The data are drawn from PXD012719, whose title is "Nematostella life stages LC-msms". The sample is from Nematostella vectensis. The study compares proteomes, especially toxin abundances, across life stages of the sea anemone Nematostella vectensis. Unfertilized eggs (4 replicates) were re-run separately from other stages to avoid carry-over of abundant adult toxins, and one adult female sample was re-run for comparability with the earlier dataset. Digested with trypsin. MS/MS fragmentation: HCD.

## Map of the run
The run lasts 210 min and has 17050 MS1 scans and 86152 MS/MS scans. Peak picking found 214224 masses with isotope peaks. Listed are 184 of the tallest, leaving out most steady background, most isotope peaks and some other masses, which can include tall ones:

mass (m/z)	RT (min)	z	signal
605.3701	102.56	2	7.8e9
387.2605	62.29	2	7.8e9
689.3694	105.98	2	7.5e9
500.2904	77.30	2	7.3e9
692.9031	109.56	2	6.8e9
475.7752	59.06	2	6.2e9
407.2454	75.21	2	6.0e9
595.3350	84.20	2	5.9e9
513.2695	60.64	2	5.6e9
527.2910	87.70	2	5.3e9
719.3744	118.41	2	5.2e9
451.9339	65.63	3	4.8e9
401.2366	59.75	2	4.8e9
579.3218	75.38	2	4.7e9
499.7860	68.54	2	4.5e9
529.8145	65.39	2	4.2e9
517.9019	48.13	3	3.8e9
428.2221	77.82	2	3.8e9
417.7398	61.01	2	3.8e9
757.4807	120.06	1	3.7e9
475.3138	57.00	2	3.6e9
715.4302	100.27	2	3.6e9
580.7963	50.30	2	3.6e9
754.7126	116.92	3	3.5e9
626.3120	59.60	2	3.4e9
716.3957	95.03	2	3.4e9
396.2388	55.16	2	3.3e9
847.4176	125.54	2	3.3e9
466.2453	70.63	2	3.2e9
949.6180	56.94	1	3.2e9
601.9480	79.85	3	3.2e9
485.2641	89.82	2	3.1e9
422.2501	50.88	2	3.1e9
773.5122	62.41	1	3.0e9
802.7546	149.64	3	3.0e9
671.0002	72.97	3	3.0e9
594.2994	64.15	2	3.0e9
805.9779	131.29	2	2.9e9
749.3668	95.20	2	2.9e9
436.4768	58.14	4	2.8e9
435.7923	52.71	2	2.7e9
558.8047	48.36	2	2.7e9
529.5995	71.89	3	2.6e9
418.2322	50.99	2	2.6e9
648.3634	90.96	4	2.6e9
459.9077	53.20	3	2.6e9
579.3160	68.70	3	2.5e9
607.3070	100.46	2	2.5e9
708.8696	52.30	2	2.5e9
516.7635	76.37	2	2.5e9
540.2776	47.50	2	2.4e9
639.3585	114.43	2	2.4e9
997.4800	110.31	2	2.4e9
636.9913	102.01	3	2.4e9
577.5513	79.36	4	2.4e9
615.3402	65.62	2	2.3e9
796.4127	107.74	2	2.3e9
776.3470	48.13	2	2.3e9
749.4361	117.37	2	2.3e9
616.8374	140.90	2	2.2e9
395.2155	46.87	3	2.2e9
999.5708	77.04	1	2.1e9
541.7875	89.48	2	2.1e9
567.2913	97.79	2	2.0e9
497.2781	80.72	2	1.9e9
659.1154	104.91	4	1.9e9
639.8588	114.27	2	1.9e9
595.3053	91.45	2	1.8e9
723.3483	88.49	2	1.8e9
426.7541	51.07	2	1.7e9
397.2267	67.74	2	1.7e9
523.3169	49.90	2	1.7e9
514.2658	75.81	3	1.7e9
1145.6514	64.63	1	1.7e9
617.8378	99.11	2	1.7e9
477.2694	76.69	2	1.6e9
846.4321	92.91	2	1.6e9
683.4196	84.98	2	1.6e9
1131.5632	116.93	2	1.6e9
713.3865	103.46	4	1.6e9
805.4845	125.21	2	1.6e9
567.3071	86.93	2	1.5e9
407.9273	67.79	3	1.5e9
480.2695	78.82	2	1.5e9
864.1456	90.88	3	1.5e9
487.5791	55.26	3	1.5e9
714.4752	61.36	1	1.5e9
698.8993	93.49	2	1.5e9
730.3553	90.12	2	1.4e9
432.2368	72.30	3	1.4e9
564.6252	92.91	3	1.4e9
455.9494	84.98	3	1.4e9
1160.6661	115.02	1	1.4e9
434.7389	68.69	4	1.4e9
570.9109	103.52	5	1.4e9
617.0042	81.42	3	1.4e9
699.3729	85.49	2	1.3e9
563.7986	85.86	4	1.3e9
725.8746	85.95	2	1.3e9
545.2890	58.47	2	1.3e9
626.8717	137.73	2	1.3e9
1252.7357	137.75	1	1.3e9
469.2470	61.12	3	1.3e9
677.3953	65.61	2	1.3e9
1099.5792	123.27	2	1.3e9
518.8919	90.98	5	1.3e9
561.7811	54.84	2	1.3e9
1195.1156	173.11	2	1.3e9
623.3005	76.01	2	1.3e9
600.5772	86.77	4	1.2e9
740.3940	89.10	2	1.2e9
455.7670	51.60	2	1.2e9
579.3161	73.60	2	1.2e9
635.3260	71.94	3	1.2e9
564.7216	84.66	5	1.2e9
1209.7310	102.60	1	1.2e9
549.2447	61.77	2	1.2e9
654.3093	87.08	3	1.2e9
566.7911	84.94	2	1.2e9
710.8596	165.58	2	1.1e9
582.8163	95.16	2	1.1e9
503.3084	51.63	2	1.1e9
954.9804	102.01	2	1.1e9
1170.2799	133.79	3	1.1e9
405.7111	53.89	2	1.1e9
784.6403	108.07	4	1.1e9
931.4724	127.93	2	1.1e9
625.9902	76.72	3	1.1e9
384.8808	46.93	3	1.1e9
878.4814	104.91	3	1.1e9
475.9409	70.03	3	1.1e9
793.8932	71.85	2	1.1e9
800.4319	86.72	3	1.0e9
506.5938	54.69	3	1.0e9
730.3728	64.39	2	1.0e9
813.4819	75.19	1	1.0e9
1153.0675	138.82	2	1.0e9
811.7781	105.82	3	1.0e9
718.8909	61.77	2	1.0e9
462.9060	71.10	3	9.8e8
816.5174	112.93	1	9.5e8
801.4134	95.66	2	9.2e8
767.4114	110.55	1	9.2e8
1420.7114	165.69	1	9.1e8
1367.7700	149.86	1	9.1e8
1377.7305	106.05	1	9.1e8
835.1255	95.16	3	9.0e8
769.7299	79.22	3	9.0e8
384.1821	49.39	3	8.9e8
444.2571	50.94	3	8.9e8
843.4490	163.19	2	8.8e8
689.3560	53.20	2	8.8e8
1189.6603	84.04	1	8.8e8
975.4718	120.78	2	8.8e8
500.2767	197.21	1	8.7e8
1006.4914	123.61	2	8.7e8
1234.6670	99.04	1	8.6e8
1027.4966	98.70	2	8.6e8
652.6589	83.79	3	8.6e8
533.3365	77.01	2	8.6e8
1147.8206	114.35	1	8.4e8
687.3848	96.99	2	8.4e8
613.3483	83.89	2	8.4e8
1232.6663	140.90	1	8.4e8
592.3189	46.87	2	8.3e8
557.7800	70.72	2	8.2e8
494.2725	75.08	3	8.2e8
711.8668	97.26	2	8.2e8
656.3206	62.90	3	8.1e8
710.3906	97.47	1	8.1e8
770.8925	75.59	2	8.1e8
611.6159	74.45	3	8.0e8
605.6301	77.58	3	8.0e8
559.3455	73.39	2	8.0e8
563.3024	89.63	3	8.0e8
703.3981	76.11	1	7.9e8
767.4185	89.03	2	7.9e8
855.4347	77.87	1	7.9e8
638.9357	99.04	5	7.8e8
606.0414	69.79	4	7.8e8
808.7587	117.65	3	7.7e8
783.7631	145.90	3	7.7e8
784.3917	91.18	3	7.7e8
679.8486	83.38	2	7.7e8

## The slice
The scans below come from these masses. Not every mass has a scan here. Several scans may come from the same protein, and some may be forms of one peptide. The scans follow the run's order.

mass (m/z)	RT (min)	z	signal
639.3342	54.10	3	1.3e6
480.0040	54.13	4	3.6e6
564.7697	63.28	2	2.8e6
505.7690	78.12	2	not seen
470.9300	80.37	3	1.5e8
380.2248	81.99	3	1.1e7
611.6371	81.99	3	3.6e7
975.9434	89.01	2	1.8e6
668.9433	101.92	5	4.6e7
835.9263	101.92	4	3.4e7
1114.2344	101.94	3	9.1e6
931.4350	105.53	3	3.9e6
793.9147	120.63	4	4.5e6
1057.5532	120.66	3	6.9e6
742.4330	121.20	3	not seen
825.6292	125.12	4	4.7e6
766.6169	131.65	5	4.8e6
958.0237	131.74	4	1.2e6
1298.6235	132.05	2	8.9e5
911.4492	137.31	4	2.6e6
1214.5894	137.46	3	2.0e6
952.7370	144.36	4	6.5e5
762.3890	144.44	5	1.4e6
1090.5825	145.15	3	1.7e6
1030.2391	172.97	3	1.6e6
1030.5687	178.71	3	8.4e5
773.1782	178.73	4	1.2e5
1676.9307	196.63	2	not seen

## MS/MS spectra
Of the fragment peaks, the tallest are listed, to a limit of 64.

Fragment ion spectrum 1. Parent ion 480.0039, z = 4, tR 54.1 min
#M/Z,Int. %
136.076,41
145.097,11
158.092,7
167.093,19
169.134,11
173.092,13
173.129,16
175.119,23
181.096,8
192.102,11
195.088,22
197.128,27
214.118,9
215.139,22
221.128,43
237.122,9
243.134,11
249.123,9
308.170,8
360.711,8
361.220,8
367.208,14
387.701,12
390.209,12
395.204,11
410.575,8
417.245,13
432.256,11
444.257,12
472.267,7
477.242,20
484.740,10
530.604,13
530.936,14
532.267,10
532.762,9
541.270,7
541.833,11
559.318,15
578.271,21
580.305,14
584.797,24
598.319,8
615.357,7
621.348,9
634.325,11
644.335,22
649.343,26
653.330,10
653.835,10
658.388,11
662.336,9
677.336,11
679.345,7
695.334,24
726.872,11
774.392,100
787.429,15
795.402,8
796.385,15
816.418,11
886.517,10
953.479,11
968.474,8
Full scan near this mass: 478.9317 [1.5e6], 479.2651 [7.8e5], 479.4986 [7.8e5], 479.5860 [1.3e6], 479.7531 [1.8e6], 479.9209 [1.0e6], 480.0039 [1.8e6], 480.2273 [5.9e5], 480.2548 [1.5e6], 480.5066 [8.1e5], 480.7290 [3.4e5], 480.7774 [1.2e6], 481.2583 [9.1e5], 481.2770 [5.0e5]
Annotated peaks:
ion	m/z
y(8)	774.392
b(7)	649.343
y(12)²⁺	584.797
y(1)	175.119
y(6)	578.271
y(17)³⁺ M+1	530.936
y(17)³⁺	530.604
y(8)²⁺	387.701
y(4)	390.209
y(7)	677.336
y(13)²⁺	634.325
y(16)²⁺	726.872
int SIGH	395.204
y(10)²⁺	484.740
b(2)	214.118
y(11)-NH3²⁺	532.762
a(7)	621.348
y(10)	968.474
int IHG	308.170
y(17)²⁺	795.402
y(1)-NH3	158.092
Candidate sequences:
#1 VNIHGGAVSIGHPVGMSGAR via the M+1 peak (0.99)
From: acetyl-CoA C-acetyltransferase (NEMVEDRAFT_v1g239738, A7RPB4)

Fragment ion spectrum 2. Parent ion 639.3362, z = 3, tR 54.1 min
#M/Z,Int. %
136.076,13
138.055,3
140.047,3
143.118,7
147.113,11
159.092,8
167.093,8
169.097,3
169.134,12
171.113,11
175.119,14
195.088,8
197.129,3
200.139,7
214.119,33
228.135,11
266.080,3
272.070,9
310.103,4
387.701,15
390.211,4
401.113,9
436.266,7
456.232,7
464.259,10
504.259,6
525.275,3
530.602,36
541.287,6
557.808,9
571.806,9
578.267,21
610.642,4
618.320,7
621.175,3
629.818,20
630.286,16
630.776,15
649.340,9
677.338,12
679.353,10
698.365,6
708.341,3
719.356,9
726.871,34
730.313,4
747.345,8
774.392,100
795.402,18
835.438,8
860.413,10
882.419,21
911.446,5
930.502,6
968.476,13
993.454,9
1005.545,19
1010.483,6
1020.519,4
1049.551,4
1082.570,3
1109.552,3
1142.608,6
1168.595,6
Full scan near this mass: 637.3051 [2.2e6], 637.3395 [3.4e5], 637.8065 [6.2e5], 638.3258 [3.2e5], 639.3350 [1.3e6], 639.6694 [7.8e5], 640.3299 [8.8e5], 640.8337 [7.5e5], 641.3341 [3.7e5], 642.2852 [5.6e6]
Annotated peaks:
ion	m/z
y(8)	774.392
y(17)³⁺	530.602
y(16)²⁺	726.871
b(2)	214.119
y(6)	578.267
b(11)	1005.545
y(17)²⁺	795.402
y(8)²⁺	387.701
y(1)	175.119
y(10)	968.476
int PV-CO	169.134
y(7)	677.338
int AV	171.113
int NI	228.135
b(4)	464.259
b(7)	649.340
b(12)²⁺	571.806
int HG-CO	167.093
int HG	195.088
b(9)	835.438
int AV-CO	143.118
a(4)	436.266
int NI-CO	200.139
y(9)²⁺	456.232
b(5)-NH3	504.259
y(12)	1168.595
b(10)-H2O	930.502
b(15)²⁺	698.365
y(11)²⁺	541.287
b(12)	1142.608
y(9)	911.446
y(4)	390.211
int PV	197.129
Candidate sequences:
#1 VNIHGGAVSIGHPVGMSGAR (0.99)
From: acetyl-CoA C-acetyltransferase (NEMVEDRAFT_v1g239738, A7RPB4)

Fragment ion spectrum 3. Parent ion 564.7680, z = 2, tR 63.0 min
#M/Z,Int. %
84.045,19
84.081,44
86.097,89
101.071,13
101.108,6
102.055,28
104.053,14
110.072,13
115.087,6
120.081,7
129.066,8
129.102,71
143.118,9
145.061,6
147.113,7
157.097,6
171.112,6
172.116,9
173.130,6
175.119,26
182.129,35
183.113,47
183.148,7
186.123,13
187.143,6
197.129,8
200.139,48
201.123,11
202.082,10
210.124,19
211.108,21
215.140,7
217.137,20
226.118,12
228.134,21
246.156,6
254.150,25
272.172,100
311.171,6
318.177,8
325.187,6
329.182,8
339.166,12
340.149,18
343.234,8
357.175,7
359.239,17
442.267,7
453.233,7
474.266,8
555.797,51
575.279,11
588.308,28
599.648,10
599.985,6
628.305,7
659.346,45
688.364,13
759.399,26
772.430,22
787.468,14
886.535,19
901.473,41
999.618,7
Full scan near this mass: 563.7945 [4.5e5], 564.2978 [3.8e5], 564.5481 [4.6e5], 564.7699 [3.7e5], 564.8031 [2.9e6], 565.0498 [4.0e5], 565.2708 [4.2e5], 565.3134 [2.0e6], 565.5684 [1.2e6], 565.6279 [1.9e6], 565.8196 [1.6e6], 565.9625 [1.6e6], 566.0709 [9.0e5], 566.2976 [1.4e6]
Annotated peaks:
ion	m/z
L/I immonium	86.097
y(1)-H2O	129.102
K-NH3 immonium	84.081
y(2)-H2O	186.123
b(3)	202.082
y(3)	318.177
y(1)	147.113
y(5)	628.305
F immonium	120.081
K immonium	101.108
b(2)	145.061
Candidate sequences:
#1 SGGADIFYNGK (0.90)
From: Gamma-glutamyltransferase (NEMVEDRAFT_v1g100407, A7S179)

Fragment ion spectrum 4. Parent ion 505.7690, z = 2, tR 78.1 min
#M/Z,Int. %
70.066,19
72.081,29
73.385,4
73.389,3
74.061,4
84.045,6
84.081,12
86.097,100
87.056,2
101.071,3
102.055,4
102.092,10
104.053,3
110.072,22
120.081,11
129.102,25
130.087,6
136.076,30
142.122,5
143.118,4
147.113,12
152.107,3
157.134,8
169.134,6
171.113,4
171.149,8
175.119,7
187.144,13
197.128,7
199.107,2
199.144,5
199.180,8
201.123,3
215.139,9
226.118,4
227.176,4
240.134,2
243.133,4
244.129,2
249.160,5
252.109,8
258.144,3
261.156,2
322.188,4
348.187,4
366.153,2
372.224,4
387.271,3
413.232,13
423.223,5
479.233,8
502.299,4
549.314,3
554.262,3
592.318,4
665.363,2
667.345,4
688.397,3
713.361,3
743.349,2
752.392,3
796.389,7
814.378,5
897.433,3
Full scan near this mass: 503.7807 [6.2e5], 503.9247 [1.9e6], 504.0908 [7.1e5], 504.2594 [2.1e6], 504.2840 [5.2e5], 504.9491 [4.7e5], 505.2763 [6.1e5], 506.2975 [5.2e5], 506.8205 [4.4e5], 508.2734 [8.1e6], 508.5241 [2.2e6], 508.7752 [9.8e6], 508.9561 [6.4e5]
Annotated peaks:
ion	m/z
L/I immonium	86.097
y(1)-H2O	129.102
a(2)	187.144
y(1)	147.113
K-NH3 immonium	84.081
F immonium	120.081
b(2)	215.139
b(2)-H2O	197.128
y(6)	796.389
y(1)-NH3	130.087
E-H2O immonium	84.045
y(3)	423.223
E immonium	102.055
T immonium	74.061
y(5)	667.345
y(7)	897.433
M immonium	104.053
y(4)	554.262
y(2)-H2O	258.144
Candidate sequences:
#1 LTELMFEK (0.90)
From: Actin-like protein 6A (NEMVEDRAFT_v1g157748, A7REX7)

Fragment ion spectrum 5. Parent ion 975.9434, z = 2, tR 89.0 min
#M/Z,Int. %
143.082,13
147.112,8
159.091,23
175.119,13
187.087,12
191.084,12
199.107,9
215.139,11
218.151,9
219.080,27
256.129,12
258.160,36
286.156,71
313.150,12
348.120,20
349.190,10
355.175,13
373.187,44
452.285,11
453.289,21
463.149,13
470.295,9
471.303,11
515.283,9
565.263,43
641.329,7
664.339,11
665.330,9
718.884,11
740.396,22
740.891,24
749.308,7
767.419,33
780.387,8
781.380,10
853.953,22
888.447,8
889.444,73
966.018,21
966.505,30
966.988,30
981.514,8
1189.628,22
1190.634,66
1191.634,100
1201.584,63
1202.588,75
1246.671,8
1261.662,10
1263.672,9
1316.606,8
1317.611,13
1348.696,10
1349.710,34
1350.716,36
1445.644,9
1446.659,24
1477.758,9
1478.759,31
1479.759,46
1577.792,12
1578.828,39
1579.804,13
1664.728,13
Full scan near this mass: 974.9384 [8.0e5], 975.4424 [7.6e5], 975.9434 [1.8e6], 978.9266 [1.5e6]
Annotated peaks:
ion	m/z
y(11) M+1	1202.588
y(8)	889.444
b(2)	286.156
y(11)	1201.584
b(3)	373.187
y(5)	565.263
a(2)	258.160
y(13) M+1	1446.659
W immonium	159.091
int SME	348.120
b(3)-H2O	355.175
int SMED	463.149
y(12) M+1	1317.611
int PTN	313.150
y(6)	664.339
y(3)	349.190
y(2)	218.151
y(13)	1445.644
y(12)	1316.606
y(1)	147.112
Candidate sequences:
#1 VWSMEDPTNPQVSEMAK via the M+2 peak (0.90)
#2 VWSMEDPTN[Deamidated]PQVSEMAK via the M+1 peak (0.10)
Deamidation and a 13C precursor both add about 1 Da.
From: Uncharacterized protein (NEMVEDRAFT_v1g83048, A7RJA6)

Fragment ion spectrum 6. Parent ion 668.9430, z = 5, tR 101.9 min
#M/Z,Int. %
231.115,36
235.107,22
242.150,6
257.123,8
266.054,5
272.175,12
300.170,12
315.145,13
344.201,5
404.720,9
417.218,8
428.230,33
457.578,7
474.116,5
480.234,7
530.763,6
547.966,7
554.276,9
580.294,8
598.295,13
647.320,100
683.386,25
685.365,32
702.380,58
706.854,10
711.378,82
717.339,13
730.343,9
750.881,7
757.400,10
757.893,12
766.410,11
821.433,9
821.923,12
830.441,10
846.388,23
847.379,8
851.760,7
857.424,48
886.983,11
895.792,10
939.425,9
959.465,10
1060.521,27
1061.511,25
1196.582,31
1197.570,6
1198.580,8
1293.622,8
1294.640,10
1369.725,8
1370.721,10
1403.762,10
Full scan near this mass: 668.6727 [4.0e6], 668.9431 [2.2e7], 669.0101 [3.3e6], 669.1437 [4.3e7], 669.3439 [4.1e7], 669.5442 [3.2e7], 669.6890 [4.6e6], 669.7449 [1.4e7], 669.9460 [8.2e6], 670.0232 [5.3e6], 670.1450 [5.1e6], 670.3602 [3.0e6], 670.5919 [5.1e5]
Annotated peaks:
ion	m/z
y(22)³⁺	857.424
b(2)	231.115
int IWQ	428.230
y(11)²⁺	685.365
y(8)	1060.521
y(6)	846.388
y(5)	717.339
b(14)²⁺	821.923
y(7)	959.465
y(11) M+1	1370.721
y(4)	554.276
y(9)²⁺	580.294
y(11)	1369.725
y(3)	417.218
y(7)²⁺	480.234
y(8)²⁺	530.763
b(3)	344.201
Candidate sequences:
#1 VMIWQIPEHGLHSNISEPLVTLEYHQNR (0.90)
From: Coronin (NEMVEDRAFT_v1g12130, A7SAI2)

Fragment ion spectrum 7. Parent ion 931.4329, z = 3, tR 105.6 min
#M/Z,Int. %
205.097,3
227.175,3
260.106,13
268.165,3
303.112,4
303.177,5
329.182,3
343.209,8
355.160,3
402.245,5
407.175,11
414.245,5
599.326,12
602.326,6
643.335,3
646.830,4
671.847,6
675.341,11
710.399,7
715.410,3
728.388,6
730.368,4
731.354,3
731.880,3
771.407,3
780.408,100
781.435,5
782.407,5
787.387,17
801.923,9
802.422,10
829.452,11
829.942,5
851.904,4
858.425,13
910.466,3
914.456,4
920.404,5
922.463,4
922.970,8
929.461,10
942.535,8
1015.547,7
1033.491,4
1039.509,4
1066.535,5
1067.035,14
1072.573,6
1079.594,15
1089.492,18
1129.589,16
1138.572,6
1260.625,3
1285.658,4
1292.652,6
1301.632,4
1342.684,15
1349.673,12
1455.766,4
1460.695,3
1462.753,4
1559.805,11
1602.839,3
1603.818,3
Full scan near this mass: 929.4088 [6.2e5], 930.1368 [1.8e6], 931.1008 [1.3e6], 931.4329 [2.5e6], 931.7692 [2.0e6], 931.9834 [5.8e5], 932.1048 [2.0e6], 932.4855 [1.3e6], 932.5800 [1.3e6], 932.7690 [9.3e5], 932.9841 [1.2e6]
Annotated peaks:
ion	m/z
y(11)	1089.492
y(8)	787.387
int AGM	260.106
y(9)	858.425
y(6)	599.326
y(10)	929.461
y(3)	343.209
b(11)	1138.572
y(4)	414.245
b(8)	782.407
y(7)	730.368
int MGN	303.112
b(12)	1301.632
b(10)	1039.509
b(4)	329.182
b(9)	910.466
int PEQ	355.160
Candidate sequences:
#1 AGISPEQVQEVYMGNVC[Carbamidomethyl]AAGMGQAPAR via the M+1 peak (0.65)
#2 AGISPEQVQEVYMGN[Deamidated]VC[Carbamidomethyl]AAGMGQAPAR (0.35)
Deamidation and a 13C precursor both add about 1 Da.
From: acetyl-CoA C-acetyltransferase (NEMVEDRAFT_v1g239738, A7RPB4)

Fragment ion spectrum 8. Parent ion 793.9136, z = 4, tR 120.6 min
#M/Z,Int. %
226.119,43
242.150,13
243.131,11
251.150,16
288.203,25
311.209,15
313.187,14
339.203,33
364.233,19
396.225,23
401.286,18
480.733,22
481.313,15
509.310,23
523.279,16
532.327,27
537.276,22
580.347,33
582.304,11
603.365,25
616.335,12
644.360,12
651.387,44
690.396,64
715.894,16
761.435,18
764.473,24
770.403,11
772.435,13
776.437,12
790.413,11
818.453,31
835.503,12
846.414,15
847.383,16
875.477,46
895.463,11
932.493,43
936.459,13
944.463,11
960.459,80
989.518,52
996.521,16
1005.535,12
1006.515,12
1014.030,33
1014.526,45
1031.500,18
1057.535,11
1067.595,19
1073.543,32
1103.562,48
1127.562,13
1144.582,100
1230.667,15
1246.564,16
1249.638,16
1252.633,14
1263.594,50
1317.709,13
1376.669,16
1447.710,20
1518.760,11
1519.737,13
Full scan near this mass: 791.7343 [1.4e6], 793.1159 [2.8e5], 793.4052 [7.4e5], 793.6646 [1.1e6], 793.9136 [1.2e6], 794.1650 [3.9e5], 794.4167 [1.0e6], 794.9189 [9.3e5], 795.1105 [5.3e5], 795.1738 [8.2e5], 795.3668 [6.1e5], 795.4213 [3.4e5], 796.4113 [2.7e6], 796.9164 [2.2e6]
Annotated peaks:
ion	m/z
b(10)	1144.582
b(8)	960.459
y(6)	690.396
y(11)	989.518
y(13)	1263.594
y(12)	1103.562
y(9)	875.477
y(22)²⁺ M+1	1014.526
int APG	226.119
y(10)	932.493
int LAPG	339.203
y(22)²⁺	1014.030
b(9)	1073.543
y(8)	818.453
y(4)	532.327
y(5)	603.365
y(2)	288.203
int NLAP	396.225
int PGALGL	509.310
b(9)²⁺	537.276
b(8)²⁺	480.733
y(15)	1447.710
y(7)	761.435
y(3)	401.286
y(13)-NH3	1246.564
y(14)	1376.669
b(7)	846.414
int GLAA	313.187
b(10)-NH3	1127.562
int GAL	242.150
b(15)²⁺	770.403
y(16)	1518.760
b(5)	582.304
Candidate sequences:
#1 LISHMTYNLAPGALGLAAIC[Carbamidomethyl]NGGGGASAMILR via the M+2 peak (0.99)
From: acetyl-CoA C-acetyltransferase (NEMVEDRAFT_v1g239738, A7RPB4)

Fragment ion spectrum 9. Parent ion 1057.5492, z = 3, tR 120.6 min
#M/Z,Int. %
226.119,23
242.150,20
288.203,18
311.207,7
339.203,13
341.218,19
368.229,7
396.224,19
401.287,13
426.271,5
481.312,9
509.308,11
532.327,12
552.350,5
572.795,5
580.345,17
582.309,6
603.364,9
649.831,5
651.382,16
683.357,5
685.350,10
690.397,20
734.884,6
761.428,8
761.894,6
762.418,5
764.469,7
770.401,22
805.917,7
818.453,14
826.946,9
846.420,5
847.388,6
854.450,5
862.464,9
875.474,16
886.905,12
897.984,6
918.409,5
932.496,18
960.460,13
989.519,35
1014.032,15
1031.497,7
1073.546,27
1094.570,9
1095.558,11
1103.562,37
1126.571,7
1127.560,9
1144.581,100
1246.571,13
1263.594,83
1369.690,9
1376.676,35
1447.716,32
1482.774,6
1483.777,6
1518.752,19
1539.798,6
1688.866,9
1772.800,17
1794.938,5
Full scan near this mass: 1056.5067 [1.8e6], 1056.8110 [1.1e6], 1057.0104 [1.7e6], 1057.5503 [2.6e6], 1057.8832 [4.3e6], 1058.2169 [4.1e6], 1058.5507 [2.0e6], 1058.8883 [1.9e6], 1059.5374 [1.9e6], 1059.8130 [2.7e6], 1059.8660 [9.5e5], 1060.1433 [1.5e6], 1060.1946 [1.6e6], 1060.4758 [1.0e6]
Annotated peaks:
ion	m/z
b(10)	1144.581
y(13)	1263.594
y(12)	1103.562
y(11)	989.519
y(14)	1376.676
y(15)	1447.716
b(9)	1073.546
int APG	226.119
b(15)²⁺	770.401
int GAL	242.150
y(6)	690.397
y(16)	1518.752
int NLAP	396.224
y(10)	932.496
y(2)	288.203
y(9)	875.474
y(22)²⁺	1014.032
y(8)	818.453
y(13)-NH3	1246.571
y(3)	401.287
b(8)	960.460
int LAPG	339.203
y(4)	532.327
int PGALGL	509.308
b(13)²⁺	685.350
b(17)²⁺	862.464
b(10)-NH3	1127.560
y(18)	1688.866
b(16)²⁺	826.946
b(13)	1369.690
y(5)	603.364
y(7)	761.428
b(10)-H2O	1126.571
b(5)	582.309
b(15)-NH3²⁺	761.894
b(14) M+1	1483.777
b(14)	1482.774
b(15)	1539.798
b(18)²⁺	897.984
b(12)²⁺	649.831
b(6)	683.357
b(7)	846.420
b(10)²⁺	572.795
Candidate sequences:
#1 LISHMTYNLAPGALGLAAIC[Carbamidomethyl]NGGGGASAMILR (0.99)
From: acetyl-CoA C-acetyltransferase (NEMVEDRAFT_v1g239738, A7RPB4)

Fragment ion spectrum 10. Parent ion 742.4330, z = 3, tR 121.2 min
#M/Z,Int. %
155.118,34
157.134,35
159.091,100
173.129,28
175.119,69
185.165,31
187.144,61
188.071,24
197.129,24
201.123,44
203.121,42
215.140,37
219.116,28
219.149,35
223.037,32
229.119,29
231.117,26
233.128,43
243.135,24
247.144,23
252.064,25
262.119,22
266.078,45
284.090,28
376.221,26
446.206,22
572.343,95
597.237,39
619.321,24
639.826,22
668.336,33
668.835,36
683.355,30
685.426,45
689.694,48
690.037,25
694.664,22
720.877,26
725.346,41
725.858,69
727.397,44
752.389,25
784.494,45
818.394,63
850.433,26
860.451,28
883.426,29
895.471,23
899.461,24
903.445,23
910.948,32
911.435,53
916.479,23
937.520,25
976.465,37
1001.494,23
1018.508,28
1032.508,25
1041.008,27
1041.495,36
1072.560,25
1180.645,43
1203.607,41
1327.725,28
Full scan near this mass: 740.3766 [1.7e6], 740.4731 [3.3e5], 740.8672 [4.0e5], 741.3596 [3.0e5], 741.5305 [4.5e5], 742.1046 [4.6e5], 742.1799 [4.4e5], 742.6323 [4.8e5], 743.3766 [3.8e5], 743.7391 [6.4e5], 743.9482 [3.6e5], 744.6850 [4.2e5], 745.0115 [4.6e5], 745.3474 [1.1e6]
Annotated peaks:
ion	m/z
y(5)	572.343
y(7)	784.494
y(6)	685.426
b(13)	1180.645
a(2)	219.149
b(14)	1327.725
y(3)	376.221
b(2)	247.144
Candidate sequences:
#1 FVAISLHVAGGGAFLVLPVTQK via the M+1 peak (0.90)
From: Coronin (NEMVEDRAFT_v1g12130, A7SAI2)

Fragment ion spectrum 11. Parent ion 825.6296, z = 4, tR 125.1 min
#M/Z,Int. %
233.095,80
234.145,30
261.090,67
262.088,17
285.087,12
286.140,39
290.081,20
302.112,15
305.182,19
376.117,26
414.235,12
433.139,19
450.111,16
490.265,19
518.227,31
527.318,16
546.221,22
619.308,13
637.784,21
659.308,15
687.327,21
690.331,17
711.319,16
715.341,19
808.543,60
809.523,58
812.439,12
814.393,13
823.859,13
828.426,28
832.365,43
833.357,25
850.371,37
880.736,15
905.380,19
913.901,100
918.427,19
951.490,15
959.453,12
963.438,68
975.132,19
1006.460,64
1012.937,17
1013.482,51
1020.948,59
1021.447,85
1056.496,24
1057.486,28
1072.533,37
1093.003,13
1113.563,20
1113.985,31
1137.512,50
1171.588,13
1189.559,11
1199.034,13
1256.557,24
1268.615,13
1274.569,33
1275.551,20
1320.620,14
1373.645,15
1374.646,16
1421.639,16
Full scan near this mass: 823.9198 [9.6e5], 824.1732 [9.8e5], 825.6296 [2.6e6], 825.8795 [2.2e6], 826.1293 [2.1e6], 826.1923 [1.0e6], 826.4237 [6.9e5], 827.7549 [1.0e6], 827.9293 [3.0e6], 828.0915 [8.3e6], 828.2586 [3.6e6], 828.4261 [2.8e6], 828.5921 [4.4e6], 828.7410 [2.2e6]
Annotated peaks:
ion	m/z
y(16)²⁺	913.901
y(18)²⁺ M+1	1021.447
a(2)	233.095
y(17)²⁺	963.438
b(2)	261.090
y(10)	1006.460
y(18)²⁺	1020.948
y(27)³⁺	1013.482
y(11)	1137.512
y(15)²⁺	832.365
int DGI	286.140
y(8)	850.371
b(10)	1072.533
y(12)	1274.569
a(5)	518.227
y(19)²⁺	1113.985
y(2)	234.145
b(3)	376.117
y(8)-NH3	833.357
y(28)³⁺	1056.496
y(22)²⁺	1256.557
b(5)	546.221
b(12)²⁺	687.327
y(12)²⁺	637.784
y(16)-NH3²⁺	905.380
y(24)³⁺	918.427
y(26)³⁺	975.132
y(5)	490.265
y(3)	305.182
b(4)	433.139
y(7)	690.331
b(12) M+1	1374.646
y(13)	1421.639
y(13)²⁺	711.319
b(6)	659.308
b(12)	1373.645
y(23)³⁺	880.736
int WD	302.112
y(23)²⁺	1320.620
y(21)²⁺	1199.034
y(15)-NH3²⁺	823.859
y(6)	619.308
int IKDG	414.235
b(9)	959.453
Candidate sequences:
#1 MEDGIIKDGLWDVYNQFHMGVC[Carbamidomethyl]AENAASK via the M+1 peak (0.99)
From: acetyl-CoA C-acetyltransferase (NEMVEDRAFT_v1g239738, A7RPB4)

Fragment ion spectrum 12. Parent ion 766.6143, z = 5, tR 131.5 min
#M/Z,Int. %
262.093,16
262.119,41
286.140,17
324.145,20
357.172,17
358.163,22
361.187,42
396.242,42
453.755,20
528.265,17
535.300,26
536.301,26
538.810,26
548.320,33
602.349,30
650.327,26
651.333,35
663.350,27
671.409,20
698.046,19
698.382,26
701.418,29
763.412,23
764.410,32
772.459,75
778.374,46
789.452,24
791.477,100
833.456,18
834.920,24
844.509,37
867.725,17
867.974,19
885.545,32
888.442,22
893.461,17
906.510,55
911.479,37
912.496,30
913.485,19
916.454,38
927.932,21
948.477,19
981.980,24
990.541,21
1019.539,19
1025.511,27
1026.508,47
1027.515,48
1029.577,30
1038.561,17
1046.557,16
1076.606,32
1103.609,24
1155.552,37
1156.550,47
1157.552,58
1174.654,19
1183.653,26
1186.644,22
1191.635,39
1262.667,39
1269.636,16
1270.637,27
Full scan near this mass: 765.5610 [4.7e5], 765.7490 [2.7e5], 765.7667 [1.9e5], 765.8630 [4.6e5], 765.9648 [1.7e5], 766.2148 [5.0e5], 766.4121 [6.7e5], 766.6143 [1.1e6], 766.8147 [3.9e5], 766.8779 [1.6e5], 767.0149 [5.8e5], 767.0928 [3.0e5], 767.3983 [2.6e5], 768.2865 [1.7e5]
Annotated peaks:
ion	m/z
y(7)	791.477
y(8)	906.510
b(3)	361.187
y(7)²⁺	396.242
y(12)	1262.667
y(11)	1191.635
int PSHLI	548.320
y(10)	1076.606
y(10)²⁺	538.810
y(22)²⁺	1183.653
b(8)	888.442
y(8)²⁺	453.755
y(22)-H2O²⁺	1174.654
int PSTLE	528.265
int PST	286.140
Candidate sequences:
#1 VFNPSTLEFVNTLPKPHFLGVN[Deamidated]IADGIDPSHLIPK via the M+1 peak (0.30)
#2 VFNPSTLEFVN[Deamidated]TLPKPHFLGVNIADGIDPSHLIPK via the M+1 peak (0.15)
#3 VFNPSTLEFVNTLPKPHFLGVNIADGIDPSHLIPK via the M+2 peak (0.10)
Deamidation and a 13C precursor both add about 1 Da.
From: Uncharacterized protein (NEMVEDRAFT_v1g83048, A7RJA6), if the peptide is right

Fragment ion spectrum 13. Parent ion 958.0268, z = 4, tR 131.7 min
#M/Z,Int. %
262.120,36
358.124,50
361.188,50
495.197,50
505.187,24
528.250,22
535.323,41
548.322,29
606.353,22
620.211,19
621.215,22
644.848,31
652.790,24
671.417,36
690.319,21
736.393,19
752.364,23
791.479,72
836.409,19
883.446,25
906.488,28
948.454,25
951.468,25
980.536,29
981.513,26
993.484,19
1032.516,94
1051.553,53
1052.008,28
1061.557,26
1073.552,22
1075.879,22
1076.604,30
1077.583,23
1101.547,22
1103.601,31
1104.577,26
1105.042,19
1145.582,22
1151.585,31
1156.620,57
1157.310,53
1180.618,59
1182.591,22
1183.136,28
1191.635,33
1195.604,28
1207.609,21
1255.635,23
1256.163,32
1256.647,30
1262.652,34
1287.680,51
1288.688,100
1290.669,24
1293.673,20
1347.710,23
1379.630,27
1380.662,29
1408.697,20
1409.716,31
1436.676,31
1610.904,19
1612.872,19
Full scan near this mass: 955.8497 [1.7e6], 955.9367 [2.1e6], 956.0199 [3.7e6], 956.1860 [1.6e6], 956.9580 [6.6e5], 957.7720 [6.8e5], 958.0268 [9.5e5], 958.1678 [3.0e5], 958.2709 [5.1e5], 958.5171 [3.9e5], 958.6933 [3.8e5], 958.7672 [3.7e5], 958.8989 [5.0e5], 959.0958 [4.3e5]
Annotated peaks:
ion	m/z
y(7)	791.479
b(3)	361.188
y(12)	1262.652
y(11)	1191.635
y(10)	1076.604
y(27)³⁺	980.536
y(8)	906.488
y(22)²⁺	1183.136
y(20)-H2O²⁺	1061.557
b(5)-NH3	528.250
y(14)-H2O²⁺	736.393
Candidate sequences:
#1 VFNPSTLEFVNTLPKPHFLGVNIADGIDPSHLIPK via the M+2 peak (0.50)
#2 VFNPSTLEFVN[Deamidated]TLPKPHFLGVNIADGIDPSHLIPK via the M+1 peak (0.05)
Deamidation and a 13C precursor both add about 1 Da.
From: Uncharacterized protein (NEMVEDRAFT_v1g83048, A7RJA6), if the peptide is right

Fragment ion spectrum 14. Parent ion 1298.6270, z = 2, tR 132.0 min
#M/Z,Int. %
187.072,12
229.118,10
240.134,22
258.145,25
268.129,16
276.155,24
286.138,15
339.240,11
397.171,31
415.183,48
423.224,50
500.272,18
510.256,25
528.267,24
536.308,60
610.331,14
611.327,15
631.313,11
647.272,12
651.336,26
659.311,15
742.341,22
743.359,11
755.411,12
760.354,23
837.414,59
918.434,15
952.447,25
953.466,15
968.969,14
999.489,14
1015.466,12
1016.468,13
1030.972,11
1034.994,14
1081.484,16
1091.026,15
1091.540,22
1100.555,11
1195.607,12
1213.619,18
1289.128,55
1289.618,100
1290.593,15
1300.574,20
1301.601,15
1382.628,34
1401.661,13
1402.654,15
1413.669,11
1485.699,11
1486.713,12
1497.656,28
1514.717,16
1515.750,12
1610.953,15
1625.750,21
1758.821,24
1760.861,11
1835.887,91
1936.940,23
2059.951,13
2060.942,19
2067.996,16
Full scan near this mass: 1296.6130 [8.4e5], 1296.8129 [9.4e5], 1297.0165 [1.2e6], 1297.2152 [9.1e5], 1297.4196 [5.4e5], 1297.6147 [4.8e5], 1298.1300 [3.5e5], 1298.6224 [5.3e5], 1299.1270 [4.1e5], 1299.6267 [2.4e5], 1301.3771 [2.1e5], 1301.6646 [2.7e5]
Annotated peaks:
ion	m/z
prec-NH3²⁺	1289.618
y(15)	1835.887
y(4)	536.308
y(6)	837.414
prec-H2O²⁺	1289.128
y(3)	423.224
b(4)	415.183
y(11)	1382.628
b(4)-H2O	397.171
y(12)	1497.656
y(5)	651.336
a(3)	258.145
b(5)-H2O	510.256
y(7)	952.447
b(16)	1758.821
b(5)	528.267
y(2)	276.155
b(7)	760.354
y(16)	1936.940
b(7)-H2O	742.341
y(13)	1625.750
b(18) M+1	2060.942
b(11)	1213.619
a(5)	500.272
b(3)-H2O	268.129
y(17)	2067.996
y(8)	1081.484
b(6)	659.311
b(3)	286.138
y(18)²⁺	1091.026
b(13) M+1	1402.654
y(16)²⁺	968.969
b(18)	2059.951
b(13)	1401.661
b(11)-H2O	1195.607
b(2)	187.072
a(6)	631.313
int PIK	339.240
int VE	229.118
Candidate sequences:
#1 EGVEIMTPIKDGMIEDWDLFEK via the M+1 peak (0.99)
From: Actin-like protein 6A (NEMVEDRAFT_v1g157748, A7REX7)

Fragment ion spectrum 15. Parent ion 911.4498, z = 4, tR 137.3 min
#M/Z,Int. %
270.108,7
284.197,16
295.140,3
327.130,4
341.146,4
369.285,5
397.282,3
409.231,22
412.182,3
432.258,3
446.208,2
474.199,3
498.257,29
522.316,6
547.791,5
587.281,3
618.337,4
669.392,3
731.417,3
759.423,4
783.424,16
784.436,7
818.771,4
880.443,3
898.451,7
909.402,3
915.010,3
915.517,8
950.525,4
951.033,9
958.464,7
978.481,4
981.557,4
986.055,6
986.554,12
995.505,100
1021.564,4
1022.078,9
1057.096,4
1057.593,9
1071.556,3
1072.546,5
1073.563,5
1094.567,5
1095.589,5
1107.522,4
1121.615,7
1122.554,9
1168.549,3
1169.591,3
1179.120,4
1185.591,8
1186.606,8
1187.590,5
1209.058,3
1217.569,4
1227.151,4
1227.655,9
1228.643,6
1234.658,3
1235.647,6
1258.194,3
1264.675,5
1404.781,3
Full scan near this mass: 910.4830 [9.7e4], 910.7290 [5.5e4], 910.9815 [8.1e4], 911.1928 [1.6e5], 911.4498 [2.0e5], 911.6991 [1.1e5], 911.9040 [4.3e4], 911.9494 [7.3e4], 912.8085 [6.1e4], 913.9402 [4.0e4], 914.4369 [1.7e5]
Annotated peaks:
ion	m/z
y(8)	995.505
y(8)²⁺	498.257
y(3)	409.231
b(3)	284.197
y(6)	783.424
y(7)	898.451
y(4)	522.316
y(11)	1264.675
y(9)	1094.567
y(9)²⁺	547.791
a(4)	369.285
int PDN	327.130
b(21)²⁺	1217.569
b(19)²⁺	1107.522
y(16)²⁺	978.481
int PDNFL	587.281
int PDNF	474.199
y(7)-H2O	880.443
b(4)	397.282
b(21)-NH3²⁺	1209.058
y(5)	669.392
Candidate sequences:
#1 LGIIYNDQLADSMNHWVNEYGLVPDNFLPHR via the M+2 peak (0.85)
From: Gamma-glutamyltransferase (NEMVEDRAFT_v1g100407, A7S179)

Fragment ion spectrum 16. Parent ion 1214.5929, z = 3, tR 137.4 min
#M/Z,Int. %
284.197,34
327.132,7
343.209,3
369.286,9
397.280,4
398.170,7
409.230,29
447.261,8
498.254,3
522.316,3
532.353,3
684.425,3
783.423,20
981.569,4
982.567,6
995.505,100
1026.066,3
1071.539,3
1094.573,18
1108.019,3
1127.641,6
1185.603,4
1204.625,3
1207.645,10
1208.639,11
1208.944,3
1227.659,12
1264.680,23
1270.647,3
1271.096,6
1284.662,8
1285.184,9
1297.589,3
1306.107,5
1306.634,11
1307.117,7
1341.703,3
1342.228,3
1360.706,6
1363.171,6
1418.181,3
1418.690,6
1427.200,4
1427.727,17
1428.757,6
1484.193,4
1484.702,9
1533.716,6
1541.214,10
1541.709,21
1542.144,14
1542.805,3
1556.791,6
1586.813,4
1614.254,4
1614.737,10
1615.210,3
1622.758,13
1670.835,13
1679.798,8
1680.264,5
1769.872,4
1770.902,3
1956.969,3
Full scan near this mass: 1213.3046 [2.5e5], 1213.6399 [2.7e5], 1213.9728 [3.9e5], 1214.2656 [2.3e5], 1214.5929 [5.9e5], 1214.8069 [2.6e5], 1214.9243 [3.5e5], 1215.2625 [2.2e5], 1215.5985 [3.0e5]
Annotated peaks:
ion	m/z
y(8)	995.505
b(3)	284.197
y(3)	409.230
y(11)	1264.680
y(26)²⁺ M+1	1541.709
y(6)	783.423
y(9)	1094.573
y(12)	1427.727
y(14)	1670.835
y(27)²⁺	1622.758
y(10) M+1	1208.639
y(26)²⁺	1541.214
y(10)	1207.645
y(25)²⁺ M+1	1484.702
a(4)	369.286
int GIIY	447.261
int PDN	327.132
y(24)-NH3²⁺ M+1	1418.690
b(24)-H2O²⁺	1363.171
y(13)	1556.791
y(22)²⁺	1306.107
b(4)	397.280
y(15)	1769.872
y(27)-NH3²⁺	1614.254
y(25)²⁺	1484.193
y(8)²⁺	498.254
y(4)	522.316
y(22)-NH3²⁺	1297.589
y(24)-NH3²⁺	1418.181
Candidate sequences:
#1 LGIIYNDQLADSMNHWVNEYGLVPDNFLPHR via the M+1 peak (0.85)
From: Gamma-glutamyltransferase (NEMVEDRAFT_v1g100407, A7S179)

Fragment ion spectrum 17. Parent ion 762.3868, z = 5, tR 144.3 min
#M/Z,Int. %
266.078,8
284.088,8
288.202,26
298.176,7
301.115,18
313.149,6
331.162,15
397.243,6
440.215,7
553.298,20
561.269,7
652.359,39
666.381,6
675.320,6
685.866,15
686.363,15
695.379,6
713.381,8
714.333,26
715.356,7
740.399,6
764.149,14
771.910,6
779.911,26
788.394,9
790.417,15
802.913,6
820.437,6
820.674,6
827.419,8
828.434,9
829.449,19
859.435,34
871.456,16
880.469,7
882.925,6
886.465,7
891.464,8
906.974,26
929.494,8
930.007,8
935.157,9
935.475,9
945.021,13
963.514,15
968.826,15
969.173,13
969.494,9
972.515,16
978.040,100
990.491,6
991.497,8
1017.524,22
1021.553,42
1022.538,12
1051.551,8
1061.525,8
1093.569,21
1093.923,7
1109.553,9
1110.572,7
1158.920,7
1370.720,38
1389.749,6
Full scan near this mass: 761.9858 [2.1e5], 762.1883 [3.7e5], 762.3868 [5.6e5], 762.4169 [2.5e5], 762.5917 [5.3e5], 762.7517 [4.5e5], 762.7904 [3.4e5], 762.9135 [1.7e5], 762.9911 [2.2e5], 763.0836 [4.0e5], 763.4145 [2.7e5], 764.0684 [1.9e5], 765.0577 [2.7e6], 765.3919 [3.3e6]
Annotated peaks:
ion	m/z
y(13)	1370.720
y(7)	714.333
y(18)²⁺	906.974
y(28)³⁺	1017.524
int GEGG	301.115
y(17)²⁺	871.456
y(13)²⁺ M+1	686.363
y(13)²⁺	685.866
y(19)²⁺	963.514
y(10)	1061.525
y(9) M+1	991.497
y(8)	827.419
y(23)³⁺	820.437
y(9)	990.491
Candidate sequences:
#1 DIN[Deamidated]GEGGIFTLDDLKEYIAGDAKPVIAYLGHMNGAK via the M+1 peak (0.60)
#2 DINGEGGIFTLDDLKEYIAGDAKPVIAYLGHMNGAK via the M+2 peak (0.30)
Deamidation and a 13C precursor both add about 1 Da.
From: Gamma-glutamyltransferase (NEMVEDRAFT_v1g100407, A7S179)

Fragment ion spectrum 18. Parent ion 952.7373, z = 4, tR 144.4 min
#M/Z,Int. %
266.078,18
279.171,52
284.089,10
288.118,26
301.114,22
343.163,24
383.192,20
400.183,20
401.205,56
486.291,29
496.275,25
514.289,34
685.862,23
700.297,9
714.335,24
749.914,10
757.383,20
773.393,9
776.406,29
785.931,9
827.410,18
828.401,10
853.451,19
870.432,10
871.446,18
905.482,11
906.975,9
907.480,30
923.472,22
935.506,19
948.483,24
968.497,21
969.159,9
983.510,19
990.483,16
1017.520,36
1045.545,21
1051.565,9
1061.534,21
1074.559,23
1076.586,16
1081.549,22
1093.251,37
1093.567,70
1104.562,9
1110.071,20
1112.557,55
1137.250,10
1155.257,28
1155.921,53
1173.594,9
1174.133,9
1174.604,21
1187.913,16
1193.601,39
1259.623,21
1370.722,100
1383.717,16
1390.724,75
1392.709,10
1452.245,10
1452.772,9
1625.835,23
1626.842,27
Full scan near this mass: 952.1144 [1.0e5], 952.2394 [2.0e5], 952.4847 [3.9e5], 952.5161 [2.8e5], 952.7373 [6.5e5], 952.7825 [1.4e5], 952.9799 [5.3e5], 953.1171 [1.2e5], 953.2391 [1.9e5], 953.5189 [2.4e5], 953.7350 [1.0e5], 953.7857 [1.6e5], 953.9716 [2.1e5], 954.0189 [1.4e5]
Annotated peaks:
ion	m/z
y(13)	1370.722
y(31)³⁺	1093.251
y(28)³⁺	1017.520
y(18)²⁺ M+1	907.480
y(33)³⁺	1155.257
y(7)	714.335
b(3)	343.163
y(13)²⁺	685.862
int NGE	301.114
y(35)⁴⁺	923.472
y(11)	1174.604
y(27)³⁺	968.497
y(10)	1061.534
b(4)	400.183
y(17)²⁺	871.446
y(8)	827.410
y(9)	990.483
y(26)-H2O²⁺	1392.709
y(14)²⁺	749.914
y(27)²⁺	1452.245
y(18)²⁺	906.975
y(22)²⁺	1173.594
Candidate sequences:
#1 DINGEGGIFTLDDLKEYIAGDAKPVIAYLGHMNGAK via the M+2 peak (0.90)
From: Gamma-glutamyltransferase (NEMVEDRAFT_v1g100407, A7S179)

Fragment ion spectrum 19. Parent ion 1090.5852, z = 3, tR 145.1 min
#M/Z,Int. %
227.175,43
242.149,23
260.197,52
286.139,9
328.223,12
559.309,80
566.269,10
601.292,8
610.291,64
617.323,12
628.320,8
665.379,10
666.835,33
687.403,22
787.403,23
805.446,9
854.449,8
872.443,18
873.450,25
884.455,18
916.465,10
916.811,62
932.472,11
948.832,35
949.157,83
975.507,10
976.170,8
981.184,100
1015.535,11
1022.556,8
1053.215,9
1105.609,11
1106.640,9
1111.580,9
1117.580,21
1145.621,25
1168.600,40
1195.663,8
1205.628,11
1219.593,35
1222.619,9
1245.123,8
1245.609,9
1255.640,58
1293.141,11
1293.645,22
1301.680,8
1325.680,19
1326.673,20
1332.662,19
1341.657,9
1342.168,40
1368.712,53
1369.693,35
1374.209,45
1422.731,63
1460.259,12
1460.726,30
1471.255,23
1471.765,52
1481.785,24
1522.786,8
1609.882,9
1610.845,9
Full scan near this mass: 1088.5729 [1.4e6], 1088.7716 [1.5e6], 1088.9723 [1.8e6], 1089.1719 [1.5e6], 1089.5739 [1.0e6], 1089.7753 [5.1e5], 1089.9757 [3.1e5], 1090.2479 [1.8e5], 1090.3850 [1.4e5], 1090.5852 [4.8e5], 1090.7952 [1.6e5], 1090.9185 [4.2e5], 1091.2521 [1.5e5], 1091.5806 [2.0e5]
Annotated peaks:
ion	m/z
y(5)	559.309
y(28)²⁺	1422.731
y(11)	1255.640
y(12)	1368.712
y(2)	260.197
y(29)²⁺ M+1	1471.765
y(27)²⁺	1374.209
b(2)	227.175
y(10)	1168.600
y(29)²⁺	1471.255
y(6)	687.403
y(26)²⁺	1325.680
b(3)	328.223
y(9)	1111.580
y(11)²⁺	628.320
Candidate sequences:
#1 IITPPPPAGGGAVMSEALQILSGYNFKPSDLK via the M+1 peak (0.90)
From: Gamma-glutamyltransferase (NEMVEDRAFT_v1g100407, A7S179)

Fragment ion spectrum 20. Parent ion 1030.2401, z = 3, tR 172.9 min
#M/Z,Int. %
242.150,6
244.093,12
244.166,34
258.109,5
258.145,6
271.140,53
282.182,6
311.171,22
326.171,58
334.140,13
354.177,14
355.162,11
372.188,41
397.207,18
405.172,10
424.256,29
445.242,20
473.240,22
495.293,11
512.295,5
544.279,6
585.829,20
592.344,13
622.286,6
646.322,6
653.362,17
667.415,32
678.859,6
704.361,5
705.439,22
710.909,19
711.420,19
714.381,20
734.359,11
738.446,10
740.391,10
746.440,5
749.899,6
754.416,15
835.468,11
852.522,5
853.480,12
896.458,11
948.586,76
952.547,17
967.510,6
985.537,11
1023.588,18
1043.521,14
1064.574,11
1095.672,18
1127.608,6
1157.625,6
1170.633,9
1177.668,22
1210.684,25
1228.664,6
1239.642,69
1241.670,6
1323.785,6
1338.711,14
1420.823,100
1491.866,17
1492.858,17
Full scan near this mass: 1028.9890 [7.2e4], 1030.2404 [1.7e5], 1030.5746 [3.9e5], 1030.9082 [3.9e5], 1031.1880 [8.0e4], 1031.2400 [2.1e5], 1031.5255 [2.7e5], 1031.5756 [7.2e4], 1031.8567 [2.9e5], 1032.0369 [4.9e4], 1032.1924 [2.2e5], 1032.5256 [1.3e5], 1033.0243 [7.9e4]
Annotated peaks:
ion	m/z
y(14)	1420.823
y(10)	948.586
int PID	326.171
b(3)	271.140
b(4)	372.188
y(2)	244.166
y(7)	667.415
int PAAAI	424.256
y(12)	1210.684
int APAA	311.171
int PIDF	473.240
y(14)²⁺	710.909
y(11)	1095.672
int APID	397.207
b(11)	1023.588
y(15) M+1	1492.858
b(7)	653.362
b(10)	952.547
y(15)	1491.866
b(4)-H2O	354.177
b(14)-H2O	1338.711
int FAD	334.140
b(9)	853.480
b(4)-NH3	355.162
b(9)-H2O	835.468
b(8)	740.391
y(8)	738.446
b(12)	1170.633
int PLA	282.182
int AAV	242.150
y(13)	1323.785
b(13)	1241.670
int GVT	258.145
y(15)²⁺	746.440
int ADA	258.109
Candidate sequences:
#1 NGVTPLASIVAFADAAVAPIDFPIAPAAAIPK (0.99)
From: acetyl-CoA C-acetyltransferase (NEMVEDRAFT_v1g239738, A7RPB4)

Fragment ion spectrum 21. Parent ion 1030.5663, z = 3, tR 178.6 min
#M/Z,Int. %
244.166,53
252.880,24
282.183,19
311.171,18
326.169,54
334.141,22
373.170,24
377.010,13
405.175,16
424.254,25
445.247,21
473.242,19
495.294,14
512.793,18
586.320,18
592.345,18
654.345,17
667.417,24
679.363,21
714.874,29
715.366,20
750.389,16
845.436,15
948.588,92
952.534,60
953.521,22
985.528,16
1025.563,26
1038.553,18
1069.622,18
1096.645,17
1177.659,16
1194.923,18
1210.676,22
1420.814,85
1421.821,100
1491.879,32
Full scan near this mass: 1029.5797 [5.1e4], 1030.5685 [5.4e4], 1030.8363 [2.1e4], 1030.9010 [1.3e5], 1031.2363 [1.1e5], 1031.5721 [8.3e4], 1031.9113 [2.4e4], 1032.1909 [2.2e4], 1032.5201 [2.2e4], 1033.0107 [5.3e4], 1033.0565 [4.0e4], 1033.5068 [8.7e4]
Relative to scan 20, this peptide measures about 0.98 Da heavier. Shared peaks include that scan's y(2), y(7), y(10), y(12), y(14) and y(15). Shifted by that mass: scan 20's b(4) to 373.170, b(7) to 654.345, b(10) to 953.521.
Annotated peaks:
ion	m/z
y(14) M+1	1421.821
y(10)	948.588
y(14)	1420.814
int PID	326.169
y(2)	244.166
y(15)	1491.879
int PAAAI	424.254
y(7)	667.417
b(4)	373.170
y(12)	1210.676
b(10)	953.521
int FAD	334.141
int PIDF	473.242
int PLA	282.183
int APAA	311.171
b(7)	654.345
int AFAD	405.175
Candidate sequences:
#1 N[Deamidated]GVTPLASIVAFADAAVAPIDFPIAPAAAIPK (0.75)
From: acetyl-CoA C-acetyltransferase (NEMVEDRAFT_v1g239738, A7RPB4), if the peptide is right

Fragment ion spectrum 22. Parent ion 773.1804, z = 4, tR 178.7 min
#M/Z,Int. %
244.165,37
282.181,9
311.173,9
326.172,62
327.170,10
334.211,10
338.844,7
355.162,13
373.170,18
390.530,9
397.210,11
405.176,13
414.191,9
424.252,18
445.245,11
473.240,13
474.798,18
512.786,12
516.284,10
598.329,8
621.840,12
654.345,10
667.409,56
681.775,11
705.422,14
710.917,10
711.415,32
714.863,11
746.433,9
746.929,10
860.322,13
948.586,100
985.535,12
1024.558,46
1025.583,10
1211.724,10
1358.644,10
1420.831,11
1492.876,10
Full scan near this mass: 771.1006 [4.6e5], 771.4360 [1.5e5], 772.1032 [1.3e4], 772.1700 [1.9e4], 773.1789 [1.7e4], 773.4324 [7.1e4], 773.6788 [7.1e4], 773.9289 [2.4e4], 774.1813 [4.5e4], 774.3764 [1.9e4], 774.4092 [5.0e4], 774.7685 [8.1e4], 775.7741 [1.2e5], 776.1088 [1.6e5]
Relative to scan 20, this peptide measures about 0.99 Da heavier. Recurring here: that scan's y(2), y(7), y(10), y(14), y(14)²⁺ and y(15)²⁺. Shifted by that mass: that scan's b(7) to 654.345.
Annotated peaks:
ion	m/z
y(10)	948.586
int PID	326.172
y(7)	667.409
b(11)	1024.558
y(2)	244.165
int PAAAI	424.252
b(4)	373.170
y(10)²⁺	474.798
int PIDF	473.240
int AFAD	405.176
b(4)-H2O	355.162
int APID	397.210
y(14)	1420.831
b(7)	654.345
y(15)²⁺ M+1	746.929
y(14)²⁺	710.917
y(7)²⁺	334.211
y(15)²⁺	746.433
int PLA	282.181
int APAA	311.173
Candidate sequences:
#1 N[Deamidated]GVTPLASIVAFADAAVAPIDFPIAPAAAIPK (0.80)
From: acetyl-CoA C-acetyltransferase (NEMVEDRAFT_v1g239738, A7RPB4), if the peptide is right

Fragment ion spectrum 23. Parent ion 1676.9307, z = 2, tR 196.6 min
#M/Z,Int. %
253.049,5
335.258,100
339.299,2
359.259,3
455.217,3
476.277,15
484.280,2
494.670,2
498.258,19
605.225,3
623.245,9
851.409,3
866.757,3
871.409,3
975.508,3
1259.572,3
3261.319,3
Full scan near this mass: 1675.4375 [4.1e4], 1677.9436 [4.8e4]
Annotated peaks: no assignments
Candidate sequences: no reliable match

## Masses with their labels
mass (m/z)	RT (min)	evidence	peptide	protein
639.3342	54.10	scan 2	VNIHGGAVSIGHPVGMSGAR	acetyl-CoA C-acetyltransferase (A7RPB4)
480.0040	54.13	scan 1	VNIHGGAVSIGHPVGMSGAR via the M+1 peak	acetyl-CoA C-acetyltransferase (A7RPB4)
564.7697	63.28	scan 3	SGGADIFYNGK	Gamma-glutamyltransferase (A7S179)
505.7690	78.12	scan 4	LTELMFEK	Actin-like protein 6A (A7REX7)
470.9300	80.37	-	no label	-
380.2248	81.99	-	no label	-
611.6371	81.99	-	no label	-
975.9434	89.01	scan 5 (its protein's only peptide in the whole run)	VWSMEDPTNPQVSEMAK via the M+2 peak	Uncharacterized protein (A7RJA6) (rests on one peptide)
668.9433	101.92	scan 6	VMIWQIPEHGLHSNISEPLVTLEYHQNR	Coronin (A7SAI2)
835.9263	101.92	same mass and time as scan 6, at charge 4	VMIWQIPEHGLHSNISEPLVTLEYHQNR	Coronin (A7SAI2)
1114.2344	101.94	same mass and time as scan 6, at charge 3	VMIWQIPEHGLHSNISEPLVTLEYHQNR	Coronin (A7SAI2)
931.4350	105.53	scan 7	AGISPEQVQEVYMGNVC[Carbamidomethyl]AAGMGQAPAR via the M+1 peak (uncertain)	acetyl-CoA C-acetyltransferase (A7RPB4)
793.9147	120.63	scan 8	LISHMTYNLAPGALGLAAIC[Carbamidomethyl]NGGGGASAMILR via the M+2 peak	acetyl-CoA C-acetyltransferase (A7RPB4)
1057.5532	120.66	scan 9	LISHMTYNLAPGALGLAAIC[Carbamidomethyl]NGGGGASAMILR	acetyl-CoA C-acetyltransferase (A7RPB4)
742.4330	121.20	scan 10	FVAISLHVAGGGAFLVLPVTQK via the M+1 peak	Coronin (A7SAI2)
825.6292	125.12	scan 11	MEDGIIKDGLWDVYNQFHMGVC[Carbamidomethyl]AENAASK via the M+1 peak	acetyl-CoA C-acetyltransferase (A7RPB4)
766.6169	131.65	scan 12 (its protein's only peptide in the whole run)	VFNPSTLEFVNTLPKPHFLGVN[Deamidated]IADGIDPSHLIPK via the M+1 peak (only a guess)	Uncharacterized protein (A7RJA6), if the peptide is right (rests on one peptide)
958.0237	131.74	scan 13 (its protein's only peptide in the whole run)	VFNPSTLEFVNTLPKPHFLGVNIADGIDPSHLIPK via the M+2 peak (uncertain)	Uncharacterized protein (A7RJA6), if the peptide is right (rests on one peptide)
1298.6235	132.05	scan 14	EGVEIMTPIKDGMIEDWDLFEK via the M+1 peak	Actin-like protein 6A (A7REX7)
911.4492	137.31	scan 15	LGIIYNDQLADSMNHWVNEYGLVPDNFLPHR via the M+2 peak	Gamma-glutamyltransferase (A7S179)
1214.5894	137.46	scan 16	LGIIYNDQLADSMNHWVNEYGLVPDNFLPHR via the M+1 peak	Gamma-glutamyltransferase (A7S179)
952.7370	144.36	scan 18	DINGEGGIFTLDDLKEYIAGDAKPVIAYLGHMNGAK via the M+2 peak	Gamma-glutamyltransferase (A7S179)
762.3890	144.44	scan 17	DIN[Deamidated]GEGGIFTLDDLKEYIAGDAKPVIAYLGHMNGAK via the M+1 peak (uncertain)	Gamma-glutamyltransferase (A7S179)
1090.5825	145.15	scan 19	IITPPPPAGGGAVMSEALQILSGYNFKPSDLK via the M+1 peak	Gamma-glutamyltransferase (A7S179)
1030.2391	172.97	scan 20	NGVTPLASIVAFADAAVAPIDFPIAPAAAIPK	acetyl-CoA C-acetyltransferase (A7RPB4)
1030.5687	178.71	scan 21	N[Deamidated]GVTPLASIVAFADAAVAPIDFPIAPAAAIPK (uncertain)	acetyl-CoA C-acetyltransferase (A7RPB4), if the peptide is right
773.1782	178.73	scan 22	N[Deamidated]GVTPLASIVAFADAAVAPIDFPIAPAAAIPK (uncertain)	acetyl-CoA C-acetyltransferase (A7RPB4), if the peptide is right
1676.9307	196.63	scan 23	no label	-

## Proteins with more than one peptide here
- Scans 1, 2, 7, 8, 9, 11 and 20: 5 peptides of acetyl-CoA C-acetyltransferase (NEMVEDRAFT_v1g239738, A7RPB4). These scans cover residues 42-68, 138-166, 268-299 and 338-389 of its 391 residues. Scans 21 and 22 may belong here too.
- Scans 3, 15, 16, 17, 18 and 19: 4 peptides of Gamma-glutamyltransferase (NEMVEDRAFT_v1g100407, A7S179). These scans cover residues 215-225, 233-300 and 408-438 of its 561 residues.
- Scans 4 and 14: 2 peptides of Actin-like protein 6A (NEMVEDRAFT_v1g157748, A7REX7). These scans cover residues 84-105 and 140-147 of its 433 residues.
- Scans 6 and 10: 2 peptides of Coronin (NEMVEDRAFT_v1g12130, A7SAI2). These scans cover residues 44-65 and 104-131 of its 394 residues.